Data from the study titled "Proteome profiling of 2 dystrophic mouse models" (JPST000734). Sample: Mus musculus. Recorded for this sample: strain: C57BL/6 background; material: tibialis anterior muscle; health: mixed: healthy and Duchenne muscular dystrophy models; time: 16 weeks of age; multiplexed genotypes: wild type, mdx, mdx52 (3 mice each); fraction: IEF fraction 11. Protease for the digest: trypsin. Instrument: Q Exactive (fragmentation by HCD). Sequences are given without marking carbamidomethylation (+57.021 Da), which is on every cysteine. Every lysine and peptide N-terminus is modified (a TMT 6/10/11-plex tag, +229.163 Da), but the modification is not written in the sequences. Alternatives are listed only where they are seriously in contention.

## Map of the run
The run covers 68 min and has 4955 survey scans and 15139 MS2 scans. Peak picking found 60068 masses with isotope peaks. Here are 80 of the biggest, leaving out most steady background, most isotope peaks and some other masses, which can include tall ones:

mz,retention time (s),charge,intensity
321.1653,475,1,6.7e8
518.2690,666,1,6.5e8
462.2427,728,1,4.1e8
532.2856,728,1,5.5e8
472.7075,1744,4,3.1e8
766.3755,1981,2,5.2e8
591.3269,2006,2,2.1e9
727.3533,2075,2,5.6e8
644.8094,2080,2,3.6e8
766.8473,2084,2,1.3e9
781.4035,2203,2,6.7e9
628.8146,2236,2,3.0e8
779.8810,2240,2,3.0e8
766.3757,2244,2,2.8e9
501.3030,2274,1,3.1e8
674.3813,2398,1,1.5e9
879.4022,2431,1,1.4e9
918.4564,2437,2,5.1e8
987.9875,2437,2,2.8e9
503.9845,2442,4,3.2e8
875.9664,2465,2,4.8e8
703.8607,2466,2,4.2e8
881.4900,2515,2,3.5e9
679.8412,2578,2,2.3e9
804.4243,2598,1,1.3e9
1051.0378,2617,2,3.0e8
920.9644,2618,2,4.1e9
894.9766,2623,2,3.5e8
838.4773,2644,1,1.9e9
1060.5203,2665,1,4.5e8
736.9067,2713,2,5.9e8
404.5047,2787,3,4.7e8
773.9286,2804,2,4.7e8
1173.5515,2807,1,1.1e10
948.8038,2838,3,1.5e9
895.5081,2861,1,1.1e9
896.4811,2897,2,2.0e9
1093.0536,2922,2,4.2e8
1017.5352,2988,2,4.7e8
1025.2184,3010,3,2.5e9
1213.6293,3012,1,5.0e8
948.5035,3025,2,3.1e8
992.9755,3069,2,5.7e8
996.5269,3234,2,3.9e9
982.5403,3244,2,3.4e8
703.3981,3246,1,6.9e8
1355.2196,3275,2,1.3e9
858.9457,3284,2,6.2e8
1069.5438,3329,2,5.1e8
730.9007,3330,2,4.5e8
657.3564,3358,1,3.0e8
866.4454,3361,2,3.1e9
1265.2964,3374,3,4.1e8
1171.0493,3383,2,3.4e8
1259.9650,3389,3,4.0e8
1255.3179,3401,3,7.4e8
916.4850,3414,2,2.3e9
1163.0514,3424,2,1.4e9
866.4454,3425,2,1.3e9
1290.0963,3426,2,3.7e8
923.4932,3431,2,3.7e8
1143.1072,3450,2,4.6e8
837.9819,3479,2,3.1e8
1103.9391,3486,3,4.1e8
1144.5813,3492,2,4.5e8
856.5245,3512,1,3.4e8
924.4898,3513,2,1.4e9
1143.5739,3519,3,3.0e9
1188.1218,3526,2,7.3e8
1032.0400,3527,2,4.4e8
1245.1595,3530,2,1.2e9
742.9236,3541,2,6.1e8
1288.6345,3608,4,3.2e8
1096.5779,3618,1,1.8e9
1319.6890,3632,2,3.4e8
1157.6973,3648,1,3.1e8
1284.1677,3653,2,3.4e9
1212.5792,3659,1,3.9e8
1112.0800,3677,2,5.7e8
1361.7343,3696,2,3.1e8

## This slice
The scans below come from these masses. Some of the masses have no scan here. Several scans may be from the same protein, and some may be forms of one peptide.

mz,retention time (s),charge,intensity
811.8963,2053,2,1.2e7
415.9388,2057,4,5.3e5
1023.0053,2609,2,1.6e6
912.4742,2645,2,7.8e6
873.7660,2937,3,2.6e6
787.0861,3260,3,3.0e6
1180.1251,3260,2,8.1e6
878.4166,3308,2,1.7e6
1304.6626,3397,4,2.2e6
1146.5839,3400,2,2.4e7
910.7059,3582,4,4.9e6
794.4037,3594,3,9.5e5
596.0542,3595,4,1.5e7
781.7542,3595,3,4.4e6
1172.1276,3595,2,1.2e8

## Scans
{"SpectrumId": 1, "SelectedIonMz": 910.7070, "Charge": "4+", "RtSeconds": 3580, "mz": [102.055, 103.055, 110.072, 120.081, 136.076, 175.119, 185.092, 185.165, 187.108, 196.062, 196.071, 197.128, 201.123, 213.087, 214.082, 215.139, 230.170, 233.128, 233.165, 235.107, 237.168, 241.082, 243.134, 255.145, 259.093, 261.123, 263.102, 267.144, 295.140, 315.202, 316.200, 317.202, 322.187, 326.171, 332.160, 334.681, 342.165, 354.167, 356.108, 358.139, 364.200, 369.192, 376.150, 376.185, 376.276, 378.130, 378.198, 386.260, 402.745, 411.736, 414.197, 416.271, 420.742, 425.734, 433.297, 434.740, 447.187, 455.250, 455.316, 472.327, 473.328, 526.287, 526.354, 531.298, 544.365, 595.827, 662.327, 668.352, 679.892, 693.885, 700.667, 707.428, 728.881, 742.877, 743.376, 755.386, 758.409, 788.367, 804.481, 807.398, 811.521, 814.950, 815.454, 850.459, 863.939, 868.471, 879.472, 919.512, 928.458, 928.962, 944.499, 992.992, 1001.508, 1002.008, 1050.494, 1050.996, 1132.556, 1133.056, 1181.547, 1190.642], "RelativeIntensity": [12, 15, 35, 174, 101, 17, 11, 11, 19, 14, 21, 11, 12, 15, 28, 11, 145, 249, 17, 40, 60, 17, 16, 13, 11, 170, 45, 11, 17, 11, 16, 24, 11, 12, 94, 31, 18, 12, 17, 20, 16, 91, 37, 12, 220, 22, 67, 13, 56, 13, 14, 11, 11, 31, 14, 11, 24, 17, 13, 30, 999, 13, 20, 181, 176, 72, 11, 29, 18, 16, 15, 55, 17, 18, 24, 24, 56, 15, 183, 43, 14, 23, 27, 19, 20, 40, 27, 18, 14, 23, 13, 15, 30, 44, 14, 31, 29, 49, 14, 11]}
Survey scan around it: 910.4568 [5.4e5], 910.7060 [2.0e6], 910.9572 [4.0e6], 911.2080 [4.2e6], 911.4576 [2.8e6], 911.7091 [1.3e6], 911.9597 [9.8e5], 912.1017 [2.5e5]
Fragment annotation:
mz,ion
102.055,E immonium
110.072,H immonium
120.081,F immonium
136.076,Y immonium
185.092,int DP-CO
197.128,int PV
201.123,int SI
213.087,int DP
215.139,int EL-CO
230.170,whole tag
233.128,int PY-CO
235.107,int YA
237.168,y2(2+)
241.082,int EE-H2O
243.134,int EL
259.093,int EE
261.123,int PY
263.102,int DF
317.202,b1
326.171,int PVE
332.160,int PYA
334.681,b4(2+)
369.192,b5-H2O(2+)
376.150,int DPY
376.185,int IFD
376.276,y1
378.130,int DFD
378.198,b5(2+)
402.745,y5(2+)
416.271,b2
425.734,b6-H2O(2+)
434.740,b6(2+)
447.187,int DPYA
455.316,y2-H2O
473.328,y2
526.354,y3-H2O
531.298,b3
544.365,y3
595.827,b9-H3PO4(2+)
662.327,b15(3+)
668.352,b4
693.885,b11-H3PO4(2+)
700.667,b16(3+)
707.428,y4
742.877,b11(2+)
743.376,b11(2+) M+1
755.386,b5
758.409,b12-H3PO4(2+)
804.481,y5
807.398,b12(2+)
814.950,b13-H3PO4(2+)
815.454,b13-H3PO4(2+) M+1
850.459,b6-H2O
863.939,b13(2+)
868.471,b6
879.472,b14-H3PO4(2+)
919.512,y6
928.458,b14(2+)
928.962,b14(2+) M+1
1001.508,b16-H3PO4(2+)
1002.008,b16-H3PO4(2+) M+1
1050.494,b16(2+)
1050.996,b16(2+) M+1
1132.556,b18-H3PO4(2+)
1133.056,b18-H3PO4(2+) M+1
1181.547,b18(2+)
1190.642,b9-H3PO4
Assignment: SVDHSIPRS(ph)PVELEEDFDVIFDPYAPK
Confidence: 0.95

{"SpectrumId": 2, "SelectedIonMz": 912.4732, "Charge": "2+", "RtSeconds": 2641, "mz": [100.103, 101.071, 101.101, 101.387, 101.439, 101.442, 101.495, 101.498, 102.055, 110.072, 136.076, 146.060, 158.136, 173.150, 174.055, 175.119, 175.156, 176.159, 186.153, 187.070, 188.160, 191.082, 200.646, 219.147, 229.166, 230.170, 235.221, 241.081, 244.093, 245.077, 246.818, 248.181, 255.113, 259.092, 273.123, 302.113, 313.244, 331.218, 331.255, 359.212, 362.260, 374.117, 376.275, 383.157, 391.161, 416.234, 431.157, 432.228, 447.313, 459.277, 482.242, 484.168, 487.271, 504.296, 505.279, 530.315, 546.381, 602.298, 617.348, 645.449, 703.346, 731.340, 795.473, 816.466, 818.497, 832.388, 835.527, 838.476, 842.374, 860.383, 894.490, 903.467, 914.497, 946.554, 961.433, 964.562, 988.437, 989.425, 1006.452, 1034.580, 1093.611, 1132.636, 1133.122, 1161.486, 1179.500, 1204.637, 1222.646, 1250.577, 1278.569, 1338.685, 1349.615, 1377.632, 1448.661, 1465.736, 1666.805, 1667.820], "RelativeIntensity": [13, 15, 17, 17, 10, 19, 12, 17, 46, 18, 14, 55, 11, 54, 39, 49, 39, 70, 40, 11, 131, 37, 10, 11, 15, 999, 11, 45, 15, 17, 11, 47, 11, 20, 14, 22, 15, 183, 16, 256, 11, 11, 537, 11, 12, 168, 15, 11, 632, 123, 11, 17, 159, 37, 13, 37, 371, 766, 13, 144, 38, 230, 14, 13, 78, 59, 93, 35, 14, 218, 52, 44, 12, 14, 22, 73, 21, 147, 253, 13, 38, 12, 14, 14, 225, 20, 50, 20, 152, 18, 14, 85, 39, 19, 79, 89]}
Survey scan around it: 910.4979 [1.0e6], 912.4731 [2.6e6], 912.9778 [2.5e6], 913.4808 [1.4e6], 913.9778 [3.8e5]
Fragment annotation:
mz,ion
102.055,E immonium
187.070,int AD
230.170,whole tag
241.081,int EE-H2O
244.093,int GAD
245.077,int DE
259.092,int EE
331.218,a1
359.212,b1
374.117,int DEE
376.275,y1
416.234,b2
447.313,y2
459.277,a3
487.271,b3
546.381,y3
602.298,b4
645.449,y4
703.346,a5
731.340,b5
818.497,y5-NH3
832.388,a6
835.527,y5
842.374,b6-H2O
860.383,b6
903.467,precursor-H2O(2+)
946.554,y6-H2O
961.433,a7
964.562,y6
989.425,b7
1093.611,y7
1161.486,b8-H2O
1179.500,b8
1204.637,y8-H2O
1222.646,y8
1250.577,a9
1278.569,b9
1377.632,b10
1448.661,b11
1465.736,y11
Assignment: EGADEEEW(kyn)VVAK
Confidence: 0.90

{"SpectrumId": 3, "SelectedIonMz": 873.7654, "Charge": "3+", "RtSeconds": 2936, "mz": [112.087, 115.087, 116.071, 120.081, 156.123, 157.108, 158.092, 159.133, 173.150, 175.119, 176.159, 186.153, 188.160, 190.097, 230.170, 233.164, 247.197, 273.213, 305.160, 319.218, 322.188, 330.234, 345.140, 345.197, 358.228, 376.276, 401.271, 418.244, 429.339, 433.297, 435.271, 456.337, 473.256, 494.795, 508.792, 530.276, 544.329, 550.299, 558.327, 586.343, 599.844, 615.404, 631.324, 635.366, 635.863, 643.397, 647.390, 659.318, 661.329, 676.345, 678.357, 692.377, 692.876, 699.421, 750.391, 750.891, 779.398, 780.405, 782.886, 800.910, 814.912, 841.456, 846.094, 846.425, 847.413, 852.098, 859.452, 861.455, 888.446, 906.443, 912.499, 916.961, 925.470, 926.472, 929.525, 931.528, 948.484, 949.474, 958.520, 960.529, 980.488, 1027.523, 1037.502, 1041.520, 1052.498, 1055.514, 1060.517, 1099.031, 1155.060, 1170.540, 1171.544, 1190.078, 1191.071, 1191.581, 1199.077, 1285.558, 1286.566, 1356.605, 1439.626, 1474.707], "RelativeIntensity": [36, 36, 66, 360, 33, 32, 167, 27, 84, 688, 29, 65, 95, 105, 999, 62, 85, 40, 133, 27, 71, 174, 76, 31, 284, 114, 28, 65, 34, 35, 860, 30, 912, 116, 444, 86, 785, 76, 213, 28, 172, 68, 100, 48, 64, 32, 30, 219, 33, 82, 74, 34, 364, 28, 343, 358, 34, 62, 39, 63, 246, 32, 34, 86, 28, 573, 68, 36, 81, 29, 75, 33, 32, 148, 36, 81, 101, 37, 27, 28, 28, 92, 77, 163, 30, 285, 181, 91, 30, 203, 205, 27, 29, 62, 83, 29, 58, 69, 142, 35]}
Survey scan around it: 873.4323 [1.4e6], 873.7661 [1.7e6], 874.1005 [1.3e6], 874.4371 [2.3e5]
Fragment annotation:
mz,ion
112.087,R-NH3 immonium
120.081,F immonium
157.108,y1-H2O
158.092,y1-NH3
175.119,y1
230.170,whole tag
305.160,y2-NH3
322.188,y2
330.234,a1
345.140,int TQD
358.228,b1
418.244,y3-NH3
435.271,y3
473.256,b2
508.792,b5(2+)
530.276,b3
544.329,int GEK
550.299,y4
558.327,b6(2+)
631.324,a4
643.397,int GEKV
659.318,b4
661.329,y5-NH3
678.357,y5
779.398,y6
780.405,y6 M+1
852.098,precursor-CH4SO(3+)
926.472,y7
948.484,y14-CH4SO(2+)
980.488,y14(2+)
1037.502,y8-H2O
1055.514,y8
1170.540,y9
1171.544,y9 M+1
1285.558,y10
1286.566,y10 M+1
1356.605,y11
Assignment: QN(deam)GEKVM(ox)ADDEFTQDLFR picked at isotope +1
Confidence: 0.90

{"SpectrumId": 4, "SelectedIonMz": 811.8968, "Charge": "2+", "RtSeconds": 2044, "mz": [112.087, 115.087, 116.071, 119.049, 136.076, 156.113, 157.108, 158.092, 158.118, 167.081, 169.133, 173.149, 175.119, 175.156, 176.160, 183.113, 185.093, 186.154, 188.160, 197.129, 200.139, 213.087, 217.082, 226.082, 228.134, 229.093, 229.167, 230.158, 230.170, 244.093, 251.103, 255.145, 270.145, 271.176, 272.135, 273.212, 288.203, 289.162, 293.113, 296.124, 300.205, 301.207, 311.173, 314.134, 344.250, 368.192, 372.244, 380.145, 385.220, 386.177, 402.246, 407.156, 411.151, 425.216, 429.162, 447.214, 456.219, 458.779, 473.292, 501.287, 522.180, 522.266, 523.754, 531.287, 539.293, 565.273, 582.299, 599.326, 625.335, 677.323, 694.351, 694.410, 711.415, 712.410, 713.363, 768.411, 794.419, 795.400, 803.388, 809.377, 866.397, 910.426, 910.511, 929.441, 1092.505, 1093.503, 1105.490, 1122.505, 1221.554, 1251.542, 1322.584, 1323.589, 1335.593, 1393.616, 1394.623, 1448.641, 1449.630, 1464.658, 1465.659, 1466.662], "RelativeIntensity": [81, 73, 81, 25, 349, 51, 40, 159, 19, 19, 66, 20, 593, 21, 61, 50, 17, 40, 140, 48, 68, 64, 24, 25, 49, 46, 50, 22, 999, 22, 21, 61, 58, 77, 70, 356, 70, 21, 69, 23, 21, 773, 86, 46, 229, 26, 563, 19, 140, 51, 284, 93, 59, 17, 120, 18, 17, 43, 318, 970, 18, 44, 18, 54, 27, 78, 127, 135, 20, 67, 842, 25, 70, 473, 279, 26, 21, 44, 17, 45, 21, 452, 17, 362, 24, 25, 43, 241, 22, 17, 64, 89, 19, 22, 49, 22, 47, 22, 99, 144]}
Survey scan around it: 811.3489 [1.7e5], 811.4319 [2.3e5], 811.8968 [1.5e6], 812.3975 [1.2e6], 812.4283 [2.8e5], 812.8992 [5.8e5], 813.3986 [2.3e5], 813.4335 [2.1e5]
Fragment annotation:
mz,ion
112.087,R-NH3 immonium
136.076,Y immonium
157.108,y1-H2O
158.092,y1-NH3
175.119,y1
185.093,int PD-CO
200.139,int NL-CO
213.087,int PD
217.082,int DT
226.082,int EN-H2O
228.134,int NL
230.170,whole tag
244.093,int EN
271.176,y2-NH3
273.212,a1
288.203,y2
293.113,int YE
296.124,int PDT-H2O
301.207,b1
314.134,int PDT
344.250,a2
372.244,b2
380.145,int TDY
385.220,y3-NH3
402.246,y3
407.156,int YEN
429.162,int PDTD
473.292,a3
501.287,b3
522.180,int DYEN
531.287,y4
677.323,y5-NH3
694.351,y5
713.363,b5
803.388,precursor-NH3(2+)
809.377,y6
910.426,y7
929.441,b7
1092.505,b8
1093.503,b8 M+1
1122.505,y9
1221.554,b9
1251.542,y10
1322.584,y11
1323.589,y11 M+1
1335.593,b10
Assignment: AAEPDTDYENLR
Confidence: 0.99

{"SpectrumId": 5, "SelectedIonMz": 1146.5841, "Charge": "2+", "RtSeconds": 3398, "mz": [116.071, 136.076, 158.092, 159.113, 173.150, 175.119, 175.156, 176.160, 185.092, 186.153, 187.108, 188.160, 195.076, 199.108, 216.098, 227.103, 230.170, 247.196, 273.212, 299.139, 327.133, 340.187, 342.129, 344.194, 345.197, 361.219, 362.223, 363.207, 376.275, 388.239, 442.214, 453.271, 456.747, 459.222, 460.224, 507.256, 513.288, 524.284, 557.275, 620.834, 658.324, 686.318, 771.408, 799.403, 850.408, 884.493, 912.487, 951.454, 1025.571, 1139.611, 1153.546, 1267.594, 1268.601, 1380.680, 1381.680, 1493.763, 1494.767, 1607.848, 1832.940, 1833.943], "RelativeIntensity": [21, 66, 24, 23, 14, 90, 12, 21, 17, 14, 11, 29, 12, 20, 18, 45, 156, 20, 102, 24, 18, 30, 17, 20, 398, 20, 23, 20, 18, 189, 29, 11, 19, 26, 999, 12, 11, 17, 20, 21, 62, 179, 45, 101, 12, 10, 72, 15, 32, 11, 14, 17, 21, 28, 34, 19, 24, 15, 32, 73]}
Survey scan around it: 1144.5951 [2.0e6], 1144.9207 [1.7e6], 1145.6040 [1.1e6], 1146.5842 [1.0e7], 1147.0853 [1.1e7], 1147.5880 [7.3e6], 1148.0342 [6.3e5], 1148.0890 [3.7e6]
Fragment annotation:
mz,ion
136.076,Y immonium
158.092,y1-NH3
159.113,int SV-CO
175.119,y1
187.108,int SV
199.108,int PE-CO
216.098,int NT
227.103,int PE
230.170,whole tag
299.139,int YY-CO
327.133,int YY
340.187,int PEI
342.129,int DPE
344.194,y3-NH3
345.197,b1
361.219,y3
442.214,b2-H2O
453.271,int PEII
460.224,b2
507.256,y4-NH3
524.284,y4
557.275,b3
658.324,a4
686.318,b4
771.408,a5
799.403,b5
850.408,y6
884.493,a6
912.487,b6
951.454,y7
1025.571,b7
1139.611,b8
1153.546,y9
1267.594,y10
1268.601,y10 M+1
1380.680,y11
1381.680,y11 M+1
1493.763,y12
1494.767,y12 M+1
1832.940,y15
Assignment: DDPEIILNTTTYYYSVR
Confidence: 0.99

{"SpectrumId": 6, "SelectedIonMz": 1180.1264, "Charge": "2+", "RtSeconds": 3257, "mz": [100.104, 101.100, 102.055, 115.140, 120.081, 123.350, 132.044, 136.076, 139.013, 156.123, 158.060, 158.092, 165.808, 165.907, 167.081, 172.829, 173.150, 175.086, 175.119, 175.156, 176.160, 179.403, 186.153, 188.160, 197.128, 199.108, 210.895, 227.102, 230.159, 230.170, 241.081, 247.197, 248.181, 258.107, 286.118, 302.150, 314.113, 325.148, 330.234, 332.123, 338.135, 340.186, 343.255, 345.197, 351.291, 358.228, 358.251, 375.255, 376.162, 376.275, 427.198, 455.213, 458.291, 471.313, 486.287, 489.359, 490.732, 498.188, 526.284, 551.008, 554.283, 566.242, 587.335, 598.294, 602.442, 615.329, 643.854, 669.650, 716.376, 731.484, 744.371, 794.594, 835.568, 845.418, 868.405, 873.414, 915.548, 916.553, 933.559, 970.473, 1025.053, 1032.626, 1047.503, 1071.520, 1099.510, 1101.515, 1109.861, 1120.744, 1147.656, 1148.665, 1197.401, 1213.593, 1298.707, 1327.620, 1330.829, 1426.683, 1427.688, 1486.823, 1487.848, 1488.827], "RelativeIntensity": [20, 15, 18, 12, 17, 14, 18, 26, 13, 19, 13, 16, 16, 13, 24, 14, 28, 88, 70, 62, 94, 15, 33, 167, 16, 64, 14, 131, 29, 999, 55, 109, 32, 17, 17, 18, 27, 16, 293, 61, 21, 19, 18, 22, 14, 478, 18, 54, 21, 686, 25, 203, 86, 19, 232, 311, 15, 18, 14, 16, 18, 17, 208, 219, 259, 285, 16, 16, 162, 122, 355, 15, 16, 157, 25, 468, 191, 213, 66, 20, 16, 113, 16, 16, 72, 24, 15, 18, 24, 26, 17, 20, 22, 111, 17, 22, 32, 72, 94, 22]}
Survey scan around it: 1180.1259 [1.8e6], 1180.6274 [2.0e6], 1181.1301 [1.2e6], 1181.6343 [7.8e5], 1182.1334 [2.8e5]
Fragment annotation:
mz,ion
102.055,E immonium
199.108,int EP-CO
227.102,int EP
230.170,whole tag
258.107,int QE
302.150,int VW(ox)
314.113,int W(ox)E-H2O
330.234,a1
332.123,int W(ox)E
340.186,int PEI
358.228,b1
376.275,y1
455.213,int PEID
458.291,a2
486.287,b2
489.359,y2
554.283,int PEIDV
587.335,a3
602.442,y3
615.329,b3
716.376,a4
731.484,y4
744.371,b4
845.418,a5
873.414,b5
915.548,y5-H2O
916.553,y5-H2O M+1
933.559,y5
970.473,b6
1032.626,y6
1071.520,a7
1099.510,b7
1147.656,y7
1148.665,y7 M+1
1327.620,b9
1426.683,b10
1427.688,b10 M+1
1486.823,y10
Assignment: QQEEEPEIDVW(ox)ELLK
Confidence: 0.90

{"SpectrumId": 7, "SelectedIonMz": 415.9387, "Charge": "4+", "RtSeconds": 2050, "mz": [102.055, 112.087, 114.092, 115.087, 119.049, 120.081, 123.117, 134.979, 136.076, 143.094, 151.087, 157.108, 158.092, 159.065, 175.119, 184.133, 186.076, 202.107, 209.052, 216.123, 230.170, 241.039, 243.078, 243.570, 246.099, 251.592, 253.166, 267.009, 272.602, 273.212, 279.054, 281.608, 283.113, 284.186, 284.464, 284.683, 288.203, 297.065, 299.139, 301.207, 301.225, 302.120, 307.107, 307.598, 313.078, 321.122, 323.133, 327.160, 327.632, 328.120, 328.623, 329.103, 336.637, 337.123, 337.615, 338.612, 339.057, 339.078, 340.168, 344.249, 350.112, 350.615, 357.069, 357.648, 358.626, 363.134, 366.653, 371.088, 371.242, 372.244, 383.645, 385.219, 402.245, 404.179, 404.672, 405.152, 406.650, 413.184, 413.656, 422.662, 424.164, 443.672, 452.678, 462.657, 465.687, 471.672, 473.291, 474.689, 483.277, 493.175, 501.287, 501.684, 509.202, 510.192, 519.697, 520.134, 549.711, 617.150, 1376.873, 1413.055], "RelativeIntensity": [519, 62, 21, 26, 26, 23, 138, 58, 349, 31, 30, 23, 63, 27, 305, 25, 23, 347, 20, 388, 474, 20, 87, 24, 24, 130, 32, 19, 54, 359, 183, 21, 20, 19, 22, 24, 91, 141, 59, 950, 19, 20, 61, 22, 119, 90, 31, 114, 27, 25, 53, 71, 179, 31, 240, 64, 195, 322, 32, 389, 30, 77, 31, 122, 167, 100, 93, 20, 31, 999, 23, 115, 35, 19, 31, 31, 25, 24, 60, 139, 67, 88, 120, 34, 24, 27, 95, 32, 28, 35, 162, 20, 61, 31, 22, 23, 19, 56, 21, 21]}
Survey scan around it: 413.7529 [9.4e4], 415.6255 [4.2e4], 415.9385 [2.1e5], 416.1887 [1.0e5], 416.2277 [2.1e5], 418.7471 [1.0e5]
Relative to scan 4, this peptide measures about 37.95 Da heavier. Shared peaks include that scan's b1, b2, b3, y1, y2 and y3.
Fragment annotation:
mz,ion
102.055,E immonium
112.087,R-NH3 immonium
136.076,Y immonium
157.108,y1-H2O
158.092,y1-NH3
175.119,y1
230.170,whole tag
273.212,a1
288.203,y2
301.207,b1
344.249,a2
357.648,y5-H2O(2+)
366.653,y5(2+)
372.244,b2
385.219,y3-NH3
402.245,y3
424.164,y6(2+)
465.687,y7-H2O(2+)
473.291,a3
474.689,y7(2+)
483.277,b3-H2O
501.287,b3
Assignment: AAEPDTDYENLR with a calcium ion in place of two protons (+37.947 Da) (unlocalised)
Confidence: 0.90

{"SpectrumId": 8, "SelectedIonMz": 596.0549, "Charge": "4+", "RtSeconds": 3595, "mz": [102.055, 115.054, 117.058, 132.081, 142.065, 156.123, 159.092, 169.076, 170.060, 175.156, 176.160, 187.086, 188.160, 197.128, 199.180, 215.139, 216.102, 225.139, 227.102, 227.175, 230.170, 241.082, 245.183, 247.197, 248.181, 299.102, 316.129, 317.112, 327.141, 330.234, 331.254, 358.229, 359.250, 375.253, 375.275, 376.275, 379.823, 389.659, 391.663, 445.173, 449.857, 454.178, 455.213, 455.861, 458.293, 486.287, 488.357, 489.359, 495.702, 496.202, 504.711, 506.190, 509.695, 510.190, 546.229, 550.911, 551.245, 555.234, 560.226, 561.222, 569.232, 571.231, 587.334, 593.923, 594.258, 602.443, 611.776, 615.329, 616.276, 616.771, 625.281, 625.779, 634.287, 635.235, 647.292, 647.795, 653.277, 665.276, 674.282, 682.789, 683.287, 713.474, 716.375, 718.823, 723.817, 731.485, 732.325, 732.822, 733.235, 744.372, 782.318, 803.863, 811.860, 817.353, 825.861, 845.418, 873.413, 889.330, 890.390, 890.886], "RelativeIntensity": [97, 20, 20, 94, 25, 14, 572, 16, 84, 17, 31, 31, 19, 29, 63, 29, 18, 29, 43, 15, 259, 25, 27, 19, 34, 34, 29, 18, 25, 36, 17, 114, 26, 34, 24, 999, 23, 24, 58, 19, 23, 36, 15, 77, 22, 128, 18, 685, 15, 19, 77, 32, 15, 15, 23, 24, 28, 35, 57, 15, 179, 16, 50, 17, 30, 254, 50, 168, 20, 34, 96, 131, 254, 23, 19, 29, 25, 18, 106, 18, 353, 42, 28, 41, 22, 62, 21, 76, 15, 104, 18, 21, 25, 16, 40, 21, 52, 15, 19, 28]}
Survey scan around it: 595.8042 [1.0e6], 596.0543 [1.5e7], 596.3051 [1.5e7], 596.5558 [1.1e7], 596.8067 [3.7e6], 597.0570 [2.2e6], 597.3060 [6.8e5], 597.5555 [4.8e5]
Relative to scan 6, this peptide measures about 21.95 Da heavier. Shared peaks include scan 6's b1, b2, y1, y2, y3 and y4.
Fragment annotation:
mz,ion
102.055,E immonium
159.092,W immonium
199.180,int LL-CO
227.102,int EP
227.175,int LL
230.170,whole tag
245.183,y2(2+)
316.129,int WE
330.234,a1
358.229,b1
359.250,y1-NH3
376.275,y1
455.213,int PEID
458.293,a2
486.287,b2
489.359,y2
602.443,y3
625.281,a3
653.277,b3
713.474,y4-H2O
731.485,y4
782.318,b4
Assignment: QQEEEPEIDVWELLK with a calcium ion in place of two protons (+37.947 Da) (unlocalised)
Confidence: 0.90

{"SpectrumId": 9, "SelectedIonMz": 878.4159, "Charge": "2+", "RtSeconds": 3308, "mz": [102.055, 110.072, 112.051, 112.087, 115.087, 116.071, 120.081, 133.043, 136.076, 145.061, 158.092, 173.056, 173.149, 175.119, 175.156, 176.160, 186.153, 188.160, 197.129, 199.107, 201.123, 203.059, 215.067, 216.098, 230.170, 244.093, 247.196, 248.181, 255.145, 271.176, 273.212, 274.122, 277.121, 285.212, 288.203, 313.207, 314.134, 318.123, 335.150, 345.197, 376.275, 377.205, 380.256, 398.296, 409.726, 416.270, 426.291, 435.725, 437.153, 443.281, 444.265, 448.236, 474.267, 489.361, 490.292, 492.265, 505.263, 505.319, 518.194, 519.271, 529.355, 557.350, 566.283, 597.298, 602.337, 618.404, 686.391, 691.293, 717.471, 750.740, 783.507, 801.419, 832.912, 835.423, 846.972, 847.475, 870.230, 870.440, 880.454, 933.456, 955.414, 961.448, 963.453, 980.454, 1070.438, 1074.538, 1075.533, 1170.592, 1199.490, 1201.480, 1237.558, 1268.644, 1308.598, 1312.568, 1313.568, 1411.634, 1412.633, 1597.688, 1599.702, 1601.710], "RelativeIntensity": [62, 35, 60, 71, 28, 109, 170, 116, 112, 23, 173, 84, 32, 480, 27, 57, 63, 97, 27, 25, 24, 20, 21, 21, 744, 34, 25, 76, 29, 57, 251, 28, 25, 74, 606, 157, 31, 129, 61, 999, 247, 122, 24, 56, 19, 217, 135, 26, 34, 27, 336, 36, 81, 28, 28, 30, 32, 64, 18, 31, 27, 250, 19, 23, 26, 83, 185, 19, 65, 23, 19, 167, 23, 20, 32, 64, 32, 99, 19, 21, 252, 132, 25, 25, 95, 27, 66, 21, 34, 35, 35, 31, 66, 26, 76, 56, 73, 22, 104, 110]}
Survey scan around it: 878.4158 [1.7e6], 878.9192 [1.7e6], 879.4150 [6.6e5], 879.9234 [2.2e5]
Fragment annotation:
mz,ion
102.055,E immonium
112.087,R-NH3 immonium
133.043,C(cam) immonium
158.092,y1-NH3
175.119,y1
230.170,whole tag
274.122,int CL
277.121,int LM(diox)
318.123,y2-NH3
335.150,y2
345.197,b1
416.270,a2
437.153,int CLM(diox)
444.265,b2
448.236,y3
518.194,int IEDC
519.271,y4
529.355,a3
557.350,b3
686.391,b4
801.419,b5
933.456,a6
955.414,y7
961.448,b6
1070.438,y8
1074.538,b7
1199.490,y9
1237.558,b8
1308.598,b9
1312.568,y10
1411.634,y11
1412.633,y11 M+1
Assignment: DVIEDCLM(diox)ALCR
Confidence: 0.90

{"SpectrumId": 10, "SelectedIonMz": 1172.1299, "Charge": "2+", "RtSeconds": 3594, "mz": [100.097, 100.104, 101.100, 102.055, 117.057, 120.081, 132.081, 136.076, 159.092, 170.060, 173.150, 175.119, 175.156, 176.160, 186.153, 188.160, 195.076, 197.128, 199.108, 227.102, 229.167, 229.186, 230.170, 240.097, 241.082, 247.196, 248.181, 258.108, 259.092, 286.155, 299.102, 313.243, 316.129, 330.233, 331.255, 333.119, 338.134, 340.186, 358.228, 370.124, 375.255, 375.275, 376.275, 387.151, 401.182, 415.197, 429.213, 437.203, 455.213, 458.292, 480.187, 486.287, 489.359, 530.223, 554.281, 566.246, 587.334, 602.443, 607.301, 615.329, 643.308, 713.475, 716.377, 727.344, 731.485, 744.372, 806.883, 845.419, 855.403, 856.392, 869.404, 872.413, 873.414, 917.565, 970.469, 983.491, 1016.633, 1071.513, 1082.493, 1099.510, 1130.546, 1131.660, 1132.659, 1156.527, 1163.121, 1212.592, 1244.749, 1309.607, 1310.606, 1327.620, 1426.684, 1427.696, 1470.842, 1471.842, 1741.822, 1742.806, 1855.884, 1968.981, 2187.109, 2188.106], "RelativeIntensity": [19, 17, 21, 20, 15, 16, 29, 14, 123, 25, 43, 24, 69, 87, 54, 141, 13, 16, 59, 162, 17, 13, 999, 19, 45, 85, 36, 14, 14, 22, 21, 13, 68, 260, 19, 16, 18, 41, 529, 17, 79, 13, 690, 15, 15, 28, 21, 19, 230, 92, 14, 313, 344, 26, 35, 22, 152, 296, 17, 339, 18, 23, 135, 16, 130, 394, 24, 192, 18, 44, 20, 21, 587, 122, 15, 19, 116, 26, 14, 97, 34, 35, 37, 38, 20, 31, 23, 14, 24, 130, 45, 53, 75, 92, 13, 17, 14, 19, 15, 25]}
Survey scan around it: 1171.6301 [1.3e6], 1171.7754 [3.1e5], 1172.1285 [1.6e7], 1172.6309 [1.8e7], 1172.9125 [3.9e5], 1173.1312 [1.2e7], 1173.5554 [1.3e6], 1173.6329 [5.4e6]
Relative to scan 6, the neutral mass is about 15.99 Da lighter. Shared peaks include that scan's b6, b7, b9, b10, y1, y2, y3 and y4. Shifted by that mass: that scan's y5 to 917.565, y6 to 1016.633, y7 to 1131.660, y10 to 1470.842.
Fragment annotation:
mz,ion
102.055,E immonium
159.092,W immonium
199.108,int EP-CO
227.102,int EP
230.170,whole tag
240.097,int QE-H2O
241.082,int EE-H2O
258.108,int QE
259.092,int EE
286.155,int VW
316.129,int WE
330.233,a1
340.186,int PEI
358.228,b1
376.275,y1
387.151,int QEE
401.182,int DVW
415.197,int VWE
429.213,int WEL
455.213,int PEID
458.292,a2
486.287,b2
489.359,y2
530.223,int DVWE
554.281,int PEIDV
587.334,a3
602.443,y3
615.329,b3
713.475,y4-H2O
716.377,a4
727.344,b4-NH3
731.485,y4
744.372,b4
845.419,a5
855.403,b5-H2O
856.392,b5-NH3
873.414,b5
917.565,y5
970.469,b6
1016.633,y6
1071.513,a7
1099.510,b7
1131.660,y7
1132.659,y7 M+1
1163.121,precursor-H2O(2+)
1212.592,b8
1244.749,y8
1309.607,b9-H2O
1327.620,b9
1426.684,b10
1427.696,b10 M+1
1470.842,y10
1471.842,y10 M+1
1741.822,b12
1968.981,y14-NH3
Assignment: QQEEEPEIDVWELLK
Confidence: 0.99

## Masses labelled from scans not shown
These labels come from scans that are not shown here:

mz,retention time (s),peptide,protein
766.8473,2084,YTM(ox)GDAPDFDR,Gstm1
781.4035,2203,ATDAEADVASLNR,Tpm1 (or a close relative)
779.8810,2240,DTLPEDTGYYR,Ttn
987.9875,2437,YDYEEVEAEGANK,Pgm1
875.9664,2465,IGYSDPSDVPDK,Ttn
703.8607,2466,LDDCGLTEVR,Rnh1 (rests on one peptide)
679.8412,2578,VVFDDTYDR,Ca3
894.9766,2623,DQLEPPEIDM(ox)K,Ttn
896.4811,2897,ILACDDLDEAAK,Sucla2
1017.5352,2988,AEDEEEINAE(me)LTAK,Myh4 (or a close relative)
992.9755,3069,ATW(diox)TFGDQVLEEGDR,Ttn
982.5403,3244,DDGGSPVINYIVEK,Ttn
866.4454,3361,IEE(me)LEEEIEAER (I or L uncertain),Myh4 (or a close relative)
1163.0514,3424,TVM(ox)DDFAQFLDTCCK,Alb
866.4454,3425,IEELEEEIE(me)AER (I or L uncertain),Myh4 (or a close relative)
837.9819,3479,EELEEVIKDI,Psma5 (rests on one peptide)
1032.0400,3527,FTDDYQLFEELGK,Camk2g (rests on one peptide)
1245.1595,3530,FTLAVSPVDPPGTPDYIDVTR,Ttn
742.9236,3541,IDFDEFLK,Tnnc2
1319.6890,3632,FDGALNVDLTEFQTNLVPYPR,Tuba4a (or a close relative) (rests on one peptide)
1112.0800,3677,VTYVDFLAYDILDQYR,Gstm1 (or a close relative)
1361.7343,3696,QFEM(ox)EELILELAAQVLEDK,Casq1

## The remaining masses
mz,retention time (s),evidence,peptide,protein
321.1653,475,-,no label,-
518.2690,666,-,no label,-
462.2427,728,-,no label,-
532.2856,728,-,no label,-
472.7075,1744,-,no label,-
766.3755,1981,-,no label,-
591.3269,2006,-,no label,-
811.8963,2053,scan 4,AAEPDTDYENLR,Ryr1
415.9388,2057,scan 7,AAEPDTDYENLR + a calcium ion in place of two protons (+37.947 Da) (site open),Ryr1
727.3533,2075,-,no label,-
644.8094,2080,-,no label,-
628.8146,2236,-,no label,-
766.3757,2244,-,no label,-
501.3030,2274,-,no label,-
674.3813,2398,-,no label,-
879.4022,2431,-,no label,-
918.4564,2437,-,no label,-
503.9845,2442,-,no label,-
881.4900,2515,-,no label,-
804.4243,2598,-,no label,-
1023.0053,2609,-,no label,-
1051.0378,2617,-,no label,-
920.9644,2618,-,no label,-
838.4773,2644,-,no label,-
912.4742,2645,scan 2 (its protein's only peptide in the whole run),EGADEEEW(kyn)VVAK,Ehd4 (rests on one peptide)
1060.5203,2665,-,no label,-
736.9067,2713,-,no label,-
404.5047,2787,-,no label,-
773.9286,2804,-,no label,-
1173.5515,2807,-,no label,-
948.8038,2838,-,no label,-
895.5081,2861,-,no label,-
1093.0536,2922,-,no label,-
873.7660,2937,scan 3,QN(deam)GEKVM(ox)ADDEFTQDLFR picked at isotope +1,Ryr1
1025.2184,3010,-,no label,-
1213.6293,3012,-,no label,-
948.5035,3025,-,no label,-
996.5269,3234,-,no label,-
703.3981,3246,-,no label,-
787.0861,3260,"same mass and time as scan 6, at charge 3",QQEEEPEIDVW(ox)ELLK,Mybpc1
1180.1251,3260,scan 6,QQEEEPEIDVW(ox)ELLK,Mybpc1
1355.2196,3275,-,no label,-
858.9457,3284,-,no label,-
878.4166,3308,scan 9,DVIEDCLM(diox)ALCR,Ryr1
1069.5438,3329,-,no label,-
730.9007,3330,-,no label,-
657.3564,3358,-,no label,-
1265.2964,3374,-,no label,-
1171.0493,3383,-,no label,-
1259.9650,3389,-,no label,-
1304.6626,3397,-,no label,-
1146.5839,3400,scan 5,DDPEIILNTTTYYYSVR,Ryr1
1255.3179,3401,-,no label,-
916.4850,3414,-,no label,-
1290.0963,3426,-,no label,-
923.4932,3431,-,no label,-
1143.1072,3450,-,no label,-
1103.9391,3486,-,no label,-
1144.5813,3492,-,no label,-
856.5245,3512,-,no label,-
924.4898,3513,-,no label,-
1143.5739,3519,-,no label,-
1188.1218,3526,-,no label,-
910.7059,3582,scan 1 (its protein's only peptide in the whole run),SVDHSIPRS(ph)PVELEEDFDVIFDPYAPK,Svil (rests on one peptide)
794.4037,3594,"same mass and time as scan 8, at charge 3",QQEEEPEIDVWELLK with a calcium ion in place of two protons (+37.947 Da) (unlocalised),Mybpc1
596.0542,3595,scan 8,"QQEEEPEIDVWELLK and a calcium ion in place of two protons (+37.947 Da), position not fixed by the fragments",Mybpc1
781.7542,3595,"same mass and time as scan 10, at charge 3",QQEEEPEIDVWELLK,Mybpc1
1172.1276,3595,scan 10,QQEEEPEIDVWELLK,Mybpc1
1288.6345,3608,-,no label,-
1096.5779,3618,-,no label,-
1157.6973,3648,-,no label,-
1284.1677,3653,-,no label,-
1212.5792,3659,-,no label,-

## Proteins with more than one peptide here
- Scans 3, 4, 5, 7 and 9: 4 peptides of Ryanodine receptor 1 (Ryr1, E9PZQ0). These scans cover residues 1326-1337, 1423-1439, 2602-2613 and 3872-3889 of its 5035 residues.